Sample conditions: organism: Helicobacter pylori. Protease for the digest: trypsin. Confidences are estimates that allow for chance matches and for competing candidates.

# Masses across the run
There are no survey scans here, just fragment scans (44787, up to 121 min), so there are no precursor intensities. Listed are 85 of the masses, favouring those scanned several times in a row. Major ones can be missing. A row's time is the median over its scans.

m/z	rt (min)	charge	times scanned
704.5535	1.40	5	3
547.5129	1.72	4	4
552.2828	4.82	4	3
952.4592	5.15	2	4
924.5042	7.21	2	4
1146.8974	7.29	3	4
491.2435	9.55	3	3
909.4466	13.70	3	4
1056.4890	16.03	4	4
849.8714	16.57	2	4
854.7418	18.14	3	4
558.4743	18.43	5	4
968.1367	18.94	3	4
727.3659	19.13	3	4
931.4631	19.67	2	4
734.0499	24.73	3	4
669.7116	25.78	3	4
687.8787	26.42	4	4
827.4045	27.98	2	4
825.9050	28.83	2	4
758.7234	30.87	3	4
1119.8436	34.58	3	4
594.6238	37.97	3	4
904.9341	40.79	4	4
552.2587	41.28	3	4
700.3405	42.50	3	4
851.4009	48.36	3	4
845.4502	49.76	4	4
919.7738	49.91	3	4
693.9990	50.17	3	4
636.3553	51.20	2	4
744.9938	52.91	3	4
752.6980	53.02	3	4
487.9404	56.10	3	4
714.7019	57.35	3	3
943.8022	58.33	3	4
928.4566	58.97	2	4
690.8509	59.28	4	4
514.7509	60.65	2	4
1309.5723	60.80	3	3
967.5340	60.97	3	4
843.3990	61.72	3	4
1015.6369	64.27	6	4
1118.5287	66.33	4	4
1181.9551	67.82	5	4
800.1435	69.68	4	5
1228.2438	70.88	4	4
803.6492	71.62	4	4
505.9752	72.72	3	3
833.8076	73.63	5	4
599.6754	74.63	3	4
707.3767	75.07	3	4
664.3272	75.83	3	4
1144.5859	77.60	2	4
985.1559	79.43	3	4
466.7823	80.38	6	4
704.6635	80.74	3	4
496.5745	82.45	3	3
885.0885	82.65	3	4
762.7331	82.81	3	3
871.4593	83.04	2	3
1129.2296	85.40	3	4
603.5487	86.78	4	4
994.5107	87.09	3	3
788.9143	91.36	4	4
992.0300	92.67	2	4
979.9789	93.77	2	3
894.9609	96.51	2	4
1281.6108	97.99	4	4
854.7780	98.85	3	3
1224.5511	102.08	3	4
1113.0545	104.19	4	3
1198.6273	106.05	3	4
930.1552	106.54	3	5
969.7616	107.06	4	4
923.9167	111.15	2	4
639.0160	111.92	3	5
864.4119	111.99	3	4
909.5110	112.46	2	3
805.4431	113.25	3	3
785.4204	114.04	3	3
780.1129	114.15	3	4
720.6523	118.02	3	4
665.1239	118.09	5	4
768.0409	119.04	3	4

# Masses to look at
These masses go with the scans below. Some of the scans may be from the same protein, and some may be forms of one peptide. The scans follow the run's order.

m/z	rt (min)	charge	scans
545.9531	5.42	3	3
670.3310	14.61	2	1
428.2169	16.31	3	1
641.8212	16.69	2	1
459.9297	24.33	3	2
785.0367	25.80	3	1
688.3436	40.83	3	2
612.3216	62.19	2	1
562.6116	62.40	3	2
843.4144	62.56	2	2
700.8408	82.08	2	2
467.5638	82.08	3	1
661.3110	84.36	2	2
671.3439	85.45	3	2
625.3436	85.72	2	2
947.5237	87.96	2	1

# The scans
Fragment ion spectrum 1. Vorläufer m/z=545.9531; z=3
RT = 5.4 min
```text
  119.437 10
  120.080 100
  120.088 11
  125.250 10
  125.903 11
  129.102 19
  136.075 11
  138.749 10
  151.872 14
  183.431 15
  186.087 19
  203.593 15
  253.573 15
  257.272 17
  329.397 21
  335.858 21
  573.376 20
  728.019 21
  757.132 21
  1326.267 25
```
ID: not identified

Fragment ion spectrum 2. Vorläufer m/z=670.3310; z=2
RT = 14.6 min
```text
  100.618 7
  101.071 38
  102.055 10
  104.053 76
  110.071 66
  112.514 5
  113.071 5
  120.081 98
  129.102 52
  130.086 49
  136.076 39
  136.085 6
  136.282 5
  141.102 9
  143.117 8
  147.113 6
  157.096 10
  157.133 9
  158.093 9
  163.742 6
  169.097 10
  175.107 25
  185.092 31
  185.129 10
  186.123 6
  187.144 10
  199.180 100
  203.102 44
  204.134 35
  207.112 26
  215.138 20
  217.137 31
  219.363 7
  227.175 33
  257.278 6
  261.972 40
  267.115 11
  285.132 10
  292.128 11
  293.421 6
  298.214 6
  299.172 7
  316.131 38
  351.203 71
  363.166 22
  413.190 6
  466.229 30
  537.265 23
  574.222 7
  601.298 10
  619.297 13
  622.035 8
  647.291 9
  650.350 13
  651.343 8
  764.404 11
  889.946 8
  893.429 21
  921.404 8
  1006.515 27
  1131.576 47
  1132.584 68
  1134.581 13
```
ID: TTMLENLADFK(cam) [0.45] or TTMLENLAD(cam)FK [0.10]
From: Hydrogenase/urease maturation factor HypB (hypB, Q9ZKU8), if the peptide is right
Identified fragments (top candidate): 204.134 y_1, 351.203 y_2, 466.229 y_3, 537.265 y_4, 650.350 y_5, 893.429 y_7, 1006.515 y_8, 203.102 b_2, 186.123 y_1-H2O, 185.092 b_2-H2O, 316.131 b_3-H2O, 175.107 a_2, 299.172 internal NLA, 102.055 immonium E, 104.053 immonium M, 120.081 immonium F

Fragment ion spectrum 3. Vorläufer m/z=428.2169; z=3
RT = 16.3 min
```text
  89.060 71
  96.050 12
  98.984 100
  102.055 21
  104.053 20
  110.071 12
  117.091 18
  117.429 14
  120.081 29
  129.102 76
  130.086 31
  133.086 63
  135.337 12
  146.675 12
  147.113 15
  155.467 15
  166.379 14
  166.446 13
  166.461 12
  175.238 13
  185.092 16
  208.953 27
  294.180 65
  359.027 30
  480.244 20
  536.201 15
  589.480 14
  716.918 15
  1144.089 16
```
ID: TTMLENLADFK [0.90]
From: Hydrogenase/urease maturation factor HypB (hypB, Q9ZKU8)
Identified fragments: 147.113 y_1, 294.180 y_2, 480.244 y_4, 129.102 y_1-H2O, 130.086 y_1-NH3, 185.092 b_2-H2O, 102.055 immonium E, 104.053 immonium M, 120.081 immonium F

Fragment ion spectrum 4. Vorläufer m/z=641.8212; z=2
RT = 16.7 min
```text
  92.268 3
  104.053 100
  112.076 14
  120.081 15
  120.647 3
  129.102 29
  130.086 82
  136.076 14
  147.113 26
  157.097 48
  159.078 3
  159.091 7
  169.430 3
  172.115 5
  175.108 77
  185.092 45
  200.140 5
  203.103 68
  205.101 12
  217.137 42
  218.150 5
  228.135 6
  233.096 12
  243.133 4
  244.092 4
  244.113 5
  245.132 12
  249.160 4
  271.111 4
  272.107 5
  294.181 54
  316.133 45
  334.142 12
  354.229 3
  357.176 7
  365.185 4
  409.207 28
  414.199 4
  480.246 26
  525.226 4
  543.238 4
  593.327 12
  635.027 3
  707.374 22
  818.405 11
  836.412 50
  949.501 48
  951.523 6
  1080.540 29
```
Same neutral mass as scan 3, at another charge and at about the same time. Shared peaks include scan 3's y_1, y_2 and y_4.
ID: TTMLENLADFK [0.99]
From: Hydrogenase/urease maturation factor HypB (hypB, Q9ZKU8)
Identified fragments: 147.113 y_1, 294.181 y_2, 409.207 y_3, 480.246 y_4, 593.327 y_5, 707.374 y_6, 836.412 y_7, 949.501 y_8, 1080.540 y_9, 203.103 b_2, 334.142 b_3, 129.102 y_1-H2O, 130.086 y_1-NH3, 818.405 y_7-H2O, 185.092 b_2-H2O, 316.133 b_3-H2O, 175.108 a_2, 200.140 internal NL-CO, 205.101 internal TM-CO, 217.137 internal ML-CO, 228.135 internal NL, 233.096 internal TM, 243.133 internal LE, 244.092 internal EN, 245.132 internal ML, 357.176 internal LEN, 414.199 internal NLAD, 104.053 immonium M, 120.081 immonium F

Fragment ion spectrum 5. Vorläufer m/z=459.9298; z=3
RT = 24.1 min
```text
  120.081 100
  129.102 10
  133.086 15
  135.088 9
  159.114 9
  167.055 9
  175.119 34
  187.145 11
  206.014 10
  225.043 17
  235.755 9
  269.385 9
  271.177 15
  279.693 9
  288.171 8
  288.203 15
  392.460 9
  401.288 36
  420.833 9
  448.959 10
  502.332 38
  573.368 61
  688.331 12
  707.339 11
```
ID: KDDIFSVATILR [0.45] or KDDIFSVATLLR [0.45]
From: NADH-quinone oxidoreductase (HPKE_14230, A0A7G1HP99)
Identified fragments (top candidate): 175.119 y_1, 288.203 y_2, 401.288 y_3, 502.332 y_4, 573.368 y_5, 271.177 y_2-NH3, 688.331 b_6-H2O, 120.081 immonium F

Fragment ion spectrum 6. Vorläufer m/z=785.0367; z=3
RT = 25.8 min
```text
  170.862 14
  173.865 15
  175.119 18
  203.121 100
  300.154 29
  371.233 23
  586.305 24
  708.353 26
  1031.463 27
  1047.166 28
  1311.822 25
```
ID: no peptide assigned

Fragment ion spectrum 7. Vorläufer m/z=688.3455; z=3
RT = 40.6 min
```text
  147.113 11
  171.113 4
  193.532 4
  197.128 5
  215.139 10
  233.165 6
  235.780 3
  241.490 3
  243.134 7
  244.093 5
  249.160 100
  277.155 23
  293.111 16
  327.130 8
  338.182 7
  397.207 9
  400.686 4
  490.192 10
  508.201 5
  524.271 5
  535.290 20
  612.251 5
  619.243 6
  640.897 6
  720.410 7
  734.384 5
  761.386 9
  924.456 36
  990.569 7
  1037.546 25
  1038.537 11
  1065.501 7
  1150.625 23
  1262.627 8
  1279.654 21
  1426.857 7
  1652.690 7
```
ID: YLEGSAYEIIYNHLSYK [0.99]
From: NADH-quinone oxidoreductase (HPKE_14230, A0A7G1HP99)
Identified fragments: 147.113 y_1, 397.207 y_3, 761.386 y_6, 924.456 y_7, 1037.546 y_8, 1150.625 y_9, 277.155 b_2, 249.160 a_2, 215.139 internal LE-CO, 243.134 internal LE, 293.111 internal YE, 338.182 internal HLS

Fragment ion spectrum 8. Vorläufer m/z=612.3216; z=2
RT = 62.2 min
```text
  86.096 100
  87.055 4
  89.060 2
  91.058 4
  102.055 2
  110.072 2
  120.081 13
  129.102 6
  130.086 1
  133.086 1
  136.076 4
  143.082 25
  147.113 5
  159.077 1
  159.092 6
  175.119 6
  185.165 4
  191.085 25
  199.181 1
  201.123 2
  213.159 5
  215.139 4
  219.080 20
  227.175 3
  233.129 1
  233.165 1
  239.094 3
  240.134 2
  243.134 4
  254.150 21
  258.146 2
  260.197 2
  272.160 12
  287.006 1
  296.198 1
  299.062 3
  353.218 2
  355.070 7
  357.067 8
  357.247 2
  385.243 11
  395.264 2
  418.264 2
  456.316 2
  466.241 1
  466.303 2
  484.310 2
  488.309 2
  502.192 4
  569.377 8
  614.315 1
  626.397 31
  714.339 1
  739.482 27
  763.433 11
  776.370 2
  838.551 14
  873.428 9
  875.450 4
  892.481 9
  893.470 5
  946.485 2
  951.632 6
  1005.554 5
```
ID: SMIEGAFDLLK [0.99]
From: Hydrogenase/urease maturation factor HypB (hypB, Q9ZKU8)
Identified fragments: 147.113 y_1, 260.197 y_2, 488.309 y_4, 763.433 y_7, 892.481 y_8, 1005.554 y_9, 219.080 b_2, 129.102 y_1-H2O, 130.086 y_1-NH3, 875.450 y_8-NH3, 191.085 a_2, 199.181 internal LL-CO, 215.139 internal IE-CO, 227.175 internal LL, 243.134 internal IE, 86.096 immonium L/I, 102.055 immonium E, 120.081 immonium F

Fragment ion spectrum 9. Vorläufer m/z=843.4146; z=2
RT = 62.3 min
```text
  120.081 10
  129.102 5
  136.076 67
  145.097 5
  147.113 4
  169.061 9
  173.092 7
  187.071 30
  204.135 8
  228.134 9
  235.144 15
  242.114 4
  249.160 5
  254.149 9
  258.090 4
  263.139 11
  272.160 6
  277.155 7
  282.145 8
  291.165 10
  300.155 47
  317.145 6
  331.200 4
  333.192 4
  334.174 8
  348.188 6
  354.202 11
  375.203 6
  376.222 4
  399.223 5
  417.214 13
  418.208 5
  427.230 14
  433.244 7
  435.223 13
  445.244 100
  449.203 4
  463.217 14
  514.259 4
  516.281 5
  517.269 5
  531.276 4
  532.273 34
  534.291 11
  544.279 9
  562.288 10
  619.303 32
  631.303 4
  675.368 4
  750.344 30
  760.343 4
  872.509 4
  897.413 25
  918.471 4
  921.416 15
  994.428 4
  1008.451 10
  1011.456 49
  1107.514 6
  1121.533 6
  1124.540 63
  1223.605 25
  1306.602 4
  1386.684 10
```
ID: EGLYVLNFMSSPGSGK [0.99]
From: Hydrogenase/urease maturation factor HypB (hypB, Q9ZKU8)
Identified fragments: 147.113 y_1, 204.135 y_2, 291.165 y_3, 348.188 y_4, 445.244 y_5, 532.273 y_6, 619.303 y_7, 750.344 y_8, 897.413 y_9, 1011.456 y_10, 1124.540 y_11, 1223.605 y_12, 1386.684 y_13, 187.071 b_2, 300.155 b_3, 463.217 b_4, 562.288 b_5, 675.368 b_6, 129.102 y_1-H2O, 427.230 y_5-H2O, 514.259 y_6-H2O, 994.428 y_10-NH3, 1107.514 y_11-NH3, 169.061 b_2-H2O, 282.145 b_3-H2O, 544.279 b_5-H2O, 918.471 b_8-H2O, 272.160 a_3, 435.223 a_4, 534.291 a_5, 228.134 internal LN, 235.144 internal YV-CO, 242.114 internal SPG, 249.160 internal LY-CO, 263.139 internal YV, 277.155 internal LY, 334.174 internal GLY, 375.203 internal LNF, 376.222 internal LYV, 433.244 internal GLYV, 120.081 immonium F, 136.076 immonium Y

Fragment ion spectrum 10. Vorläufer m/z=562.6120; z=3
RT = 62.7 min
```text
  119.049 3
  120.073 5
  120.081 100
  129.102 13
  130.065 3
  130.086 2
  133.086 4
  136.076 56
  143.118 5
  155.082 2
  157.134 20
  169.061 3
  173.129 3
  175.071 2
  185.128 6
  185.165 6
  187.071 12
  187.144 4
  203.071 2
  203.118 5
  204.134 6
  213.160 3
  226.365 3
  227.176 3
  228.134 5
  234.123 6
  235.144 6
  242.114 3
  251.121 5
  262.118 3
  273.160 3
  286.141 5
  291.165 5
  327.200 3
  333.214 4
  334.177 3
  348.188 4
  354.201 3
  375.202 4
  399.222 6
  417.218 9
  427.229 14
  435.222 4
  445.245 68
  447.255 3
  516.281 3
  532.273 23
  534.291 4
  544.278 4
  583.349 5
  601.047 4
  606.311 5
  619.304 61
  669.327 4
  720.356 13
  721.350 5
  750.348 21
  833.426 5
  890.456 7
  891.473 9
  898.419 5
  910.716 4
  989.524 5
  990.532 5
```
The same neutral mass as scan 9, at another charge and at about the same time. Shared peaks include scan 9's b_2, y_2, y_3, y_4, y_5, y_6, y_7 and y_8.
ID: EGLYVLNFMSSPGSGK [0.99]
From: Hydrogenase/urease maturation factor HypB (hypB, Q9ZKU8)
Identified fragments: 204.134 y_2, 291.165 y_3, 348.188 y_4, 445.245 y_5, 532.273 y_6, 619.304 y_7, 750.348 y_8, 187.071 b_2, 129.102 y_1-H2O, 130.086 y_1-NH3, 427.229 y_5-H2O, 169.061 b_2-H2O, 544.278 b_5-H2O, 155.082 internal PG, 175.071 internal SS, 185.165 internal VL-CO, 213.160 internal VL, 228.134 internal LN, 234.123 internal NF-CO, 242.114 internal SPG, 262.118 internal NF, 334.177 internal GLY, 375.202 internal LNF, 120.081 immonium F, 136.076 immonium Y

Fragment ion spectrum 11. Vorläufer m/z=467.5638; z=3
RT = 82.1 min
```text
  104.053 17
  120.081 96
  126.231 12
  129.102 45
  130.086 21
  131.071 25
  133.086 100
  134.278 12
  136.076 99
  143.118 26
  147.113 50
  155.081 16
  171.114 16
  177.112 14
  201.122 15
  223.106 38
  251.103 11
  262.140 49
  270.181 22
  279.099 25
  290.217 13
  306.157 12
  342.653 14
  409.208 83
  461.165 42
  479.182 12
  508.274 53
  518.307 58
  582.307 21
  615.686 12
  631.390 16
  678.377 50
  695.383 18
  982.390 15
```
ID: EAYDMLGIVFDK [0.99]
From: NADH-quinone oxidoreductase (HPKE_14230, A0A7G1HP99)
Identified fragments: 147.113 y_1, 262.140 y_2, 409.208 y_3, 508.274 y_4, 678.377 y_6, 479.182 b_4, 129.102 y_1-H2O, 130.086 y_1-NH3, 461.165 b_4-H2O, 143.118 internal LG-CO, 171.114 internal LG, 251.103 internal YD-CO, 270.181 internal GIV, 279.099 internal YD, 104.053 immonium M, 120.081 immonium F, 136.076 immonium Y

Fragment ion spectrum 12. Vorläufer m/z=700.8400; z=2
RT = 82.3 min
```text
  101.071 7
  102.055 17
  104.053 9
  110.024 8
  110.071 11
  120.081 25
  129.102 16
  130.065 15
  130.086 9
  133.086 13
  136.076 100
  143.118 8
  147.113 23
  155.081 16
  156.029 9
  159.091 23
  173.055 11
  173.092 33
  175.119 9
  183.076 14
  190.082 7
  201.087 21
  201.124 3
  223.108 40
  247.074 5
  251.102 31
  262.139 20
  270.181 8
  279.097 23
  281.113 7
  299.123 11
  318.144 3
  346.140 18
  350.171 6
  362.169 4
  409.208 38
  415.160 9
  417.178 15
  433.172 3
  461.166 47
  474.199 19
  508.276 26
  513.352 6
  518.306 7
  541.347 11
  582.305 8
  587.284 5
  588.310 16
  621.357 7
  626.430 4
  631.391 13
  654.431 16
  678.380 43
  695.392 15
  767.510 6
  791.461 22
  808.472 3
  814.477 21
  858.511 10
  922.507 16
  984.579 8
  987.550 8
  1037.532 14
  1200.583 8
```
Same neutral mass as scan 11, in a different charge state and at about the same time. The peaks in common include that scan's y_1, y_2, y_3, y_4 and y_6.
ID: EAYDMLGIVFDK [0.99]
From: NADH-quinone oxidoreductase (HPKE_14230, A0A7G1HP99)
Identified fragments: 147.113 y_1, 262.139 y_2, 409.208 y_3, 508.276 y_4, 621.357 y_5, 678.380 y_6, 791.461 y_7, 922.507 y_8, 1037.532 y_9, 201.087 b_2, 129.102 y_1-H2O, 130.086 y_1-NH3, 183.076 b_2-H2O, 346.140 b_3-H2O, 461.166 b_4-H2O, 102.055 a_1, 173.092 a_2, 247.074 internal DM, 251.102 internal YD-CO, 270.181 internal GIV, 279.097 internal YD, 362.169 internal VFD, 417.178 internal DMLG, 104.053 immonium M, 120.081 immonium F, 136.076 immonium Y

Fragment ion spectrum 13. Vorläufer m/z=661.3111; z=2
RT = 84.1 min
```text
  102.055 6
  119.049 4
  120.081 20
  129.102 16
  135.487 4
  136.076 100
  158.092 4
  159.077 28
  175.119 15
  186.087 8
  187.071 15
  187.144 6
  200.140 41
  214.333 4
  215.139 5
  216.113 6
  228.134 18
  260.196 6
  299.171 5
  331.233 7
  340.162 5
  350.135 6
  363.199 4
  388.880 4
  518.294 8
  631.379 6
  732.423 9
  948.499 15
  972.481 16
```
ID: DAYSEFMFALK [0.90]
From: a variant or close relative of DUF342 domain-containing protein (HPATCC43504_01073, A0AAD1DD25)
Identified fragments: 260.196 y_2, 331.233 y_3, 972.481 y_8, 187.071 b_2, 350.135 b_3, 129.102 y_1-H2O, 159.077 a_2, 102.055 immonium E, 120.081 immonium F, 136.076 immonium Y

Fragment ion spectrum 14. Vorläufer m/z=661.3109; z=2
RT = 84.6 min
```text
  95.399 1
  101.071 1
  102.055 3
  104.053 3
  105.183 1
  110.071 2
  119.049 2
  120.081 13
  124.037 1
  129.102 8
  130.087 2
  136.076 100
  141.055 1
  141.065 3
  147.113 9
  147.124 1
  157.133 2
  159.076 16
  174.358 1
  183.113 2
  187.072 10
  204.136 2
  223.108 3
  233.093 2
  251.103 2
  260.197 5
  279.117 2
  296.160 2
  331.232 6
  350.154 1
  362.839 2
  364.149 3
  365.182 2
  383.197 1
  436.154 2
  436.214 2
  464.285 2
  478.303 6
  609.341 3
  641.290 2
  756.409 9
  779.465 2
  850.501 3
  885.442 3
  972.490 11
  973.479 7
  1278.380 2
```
Same precursor as scan 13. Shared peaks include scan 13's b_2, y_2, y_3 and y_8.
ID: DAYSEFMFALK [0.99]
From: a variant or close relative of DUF342 domain-containing protein (HPATCC43504_01073, A0AAD1DD25)
Identified fragments: 147.113 y_1, 260.197 y_2, 331.232 y_3, 478.303 y_4, 609.341 y_5, 756.409 y_6, 885.442 y_7, 972.490 y_8, 187.072 b_2, 129.102 y_1-H2O, 130.087 y_1-NH3, 159.076 a_2, 223.108 internal YS-CO, 233.093 internal YS-H2O, 251.103 internal YS, 279.117 internal FM, 350.154 internal MFA, 364.149 internal SEF, 102.055 immonium E, 104.053 immonium M, 120.081 immonium F, 136.076 immonium Y

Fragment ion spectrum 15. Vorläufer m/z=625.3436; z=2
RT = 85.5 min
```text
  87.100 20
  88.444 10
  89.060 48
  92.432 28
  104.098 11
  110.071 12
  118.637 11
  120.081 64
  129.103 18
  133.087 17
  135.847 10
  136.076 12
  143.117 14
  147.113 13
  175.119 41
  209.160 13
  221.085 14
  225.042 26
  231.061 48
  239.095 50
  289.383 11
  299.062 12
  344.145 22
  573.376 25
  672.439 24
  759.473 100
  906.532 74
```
ID: DDIFSVATILR [0.50] or DDIFSVATLLR [0.50]
From: NADH-quinone oxidoreductase (HPKE_14230, A0A7G1HP99)
Identified fragments (top candidate): 175.119 y_1, 573.376 y_5, 672.439 y_6, 759.473 y_7, 906.532 y_8, 231.061 b_2, 344.145 b_3, 120.081 immonium F

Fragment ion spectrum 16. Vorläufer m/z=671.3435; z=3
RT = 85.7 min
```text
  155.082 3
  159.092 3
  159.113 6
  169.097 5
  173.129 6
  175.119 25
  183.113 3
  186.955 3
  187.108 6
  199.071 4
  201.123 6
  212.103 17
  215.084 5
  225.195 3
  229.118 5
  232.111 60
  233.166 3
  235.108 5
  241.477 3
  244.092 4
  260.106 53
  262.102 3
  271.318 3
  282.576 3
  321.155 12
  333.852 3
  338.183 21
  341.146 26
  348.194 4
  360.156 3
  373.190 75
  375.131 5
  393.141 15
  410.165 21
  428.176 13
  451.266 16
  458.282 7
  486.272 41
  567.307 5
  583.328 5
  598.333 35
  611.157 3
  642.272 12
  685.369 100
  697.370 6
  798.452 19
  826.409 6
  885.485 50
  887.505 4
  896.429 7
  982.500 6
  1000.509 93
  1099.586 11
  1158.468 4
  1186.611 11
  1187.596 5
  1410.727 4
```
ID: C(cam)VLLPNESVDSLSFLYR [0.99]
From: NADH-quinone oxidoreductase (HPKE_14230, A0A7G1HP99)
Identified fragments: 175.119 y_1, 338.183 y_2, 451.266 y_3, 598.333 y_4, 685.369 y_5, 798.452 y_6, 885.485 y_7, 1000.509 y_8, 1099.586 y_9, 1186.611 y_10, 260.106 b_2, 373.190 b_3, 486.272 b_4, 583.328 b_5, 697.370 b_6, 826.409 b_7, 321.155 y_2-NH3, 982.500 y_8-H2O, 896.429 b_8-NH3, 232.111 a_2, 458.282 a_4, 159.113 internal SV-CO, 169.097 internal SV-H2O, 173.129 internal SL-CO, 183.113 internal SL-H2O, 187.108 internal SV, 201.123 internal SL, 212.103 internal PN, 235.108 internal SF, 244.092 internal NE, 341.146 internal PNE, 348.194 internal LSF, 428.176 internal PNES, 642.272 internal PNESVD

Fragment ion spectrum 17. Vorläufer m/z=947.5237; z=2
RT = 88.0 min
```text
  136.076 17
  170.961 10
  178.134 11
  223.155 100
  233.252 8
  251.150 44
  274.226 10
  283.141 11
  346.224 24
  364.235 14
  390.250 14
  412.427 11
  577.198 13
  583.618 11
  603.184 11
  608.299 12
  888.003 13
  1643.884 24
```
ID: HILASIDDLIANLDSRK [0.60]
From: MCE family protein (F7218_03135, A0A7K1P076), if the peptide is right
Identified fragments: 390.250 y_3, 1643.884 y_15, 251.150 b_2, 364.235 b_3, 346.224 b_3-H2O, 223.155 a_2

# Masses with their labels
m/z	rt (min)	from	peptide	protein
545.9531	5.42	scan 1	unassigned	-
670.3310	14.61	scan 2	TTMLENLADFK(cam) (only a guess)	hypB, if the peptide is right
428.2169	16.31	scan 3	TTMLENLADFK	hypB
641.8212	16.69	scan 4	TTMLENLADFK	hypB
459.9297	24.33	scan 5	KDDIFSVATILR (I or L uncertain)	NADH-quinone oxidoreductase (A0A7G1HP99)
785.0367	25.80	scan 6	unassigned	-
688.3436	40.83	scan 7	YLEGSAYEIIYNHLSYK	NADH-quinone oxidoreductase (A0A7G1HP99)
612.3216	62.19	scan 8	SMIEGAFDLLK	hypB
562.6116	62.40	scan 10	EGLYVLNFMSSPGSGK	hypB
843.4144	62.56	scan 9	EGLYVLNFMSSPGSGK	hypB
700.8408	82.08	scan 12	EAYDMLGIVFDK	NADH-quinone oxidoreductase (A0A7G1HP99)
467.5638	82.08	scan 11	EAYDMLGIVFDK	NADH-quinone oxidoreductase (A0A7G1HP99)
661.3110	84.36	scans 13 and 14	DAYSEFMFALK	a variant or close relative of DUF342 domain-containing protein (A0AAD1DD25)
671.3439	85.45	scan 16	C(cam)VLLPNESVDSLSFLYR	NADH-quinone oxidoreductase (A0A7G1HP99)
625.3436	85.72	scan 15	DDIFSVATILR (I or L uncertain)	NADH-quinone oxidoreductase (A0A7G1HP99)
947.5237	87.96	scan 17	HILASIDDLIANLDSRK (uncertain)	MCE family protein (A0A7K1P076), if the peptide is right

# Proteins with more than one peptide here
- Scans 3, 4, 8, 9 and 10: 3 peptides of Hydrogenase/urease maturation factor HypB (hypB, Q9ZKU8). These scans cover residues 44-70 and 111-121 of its 242 residues. Scan 2 may belong here too.
- Scans 5, 7, 11, 12, 15 and 16: 5 peptides of NADH-quinone oxidoreductase (HPKE_14230, A0A7G1HP99). These scans cover residues 31-47, 66-77, 122-138 and 146-157 of its 265 residues.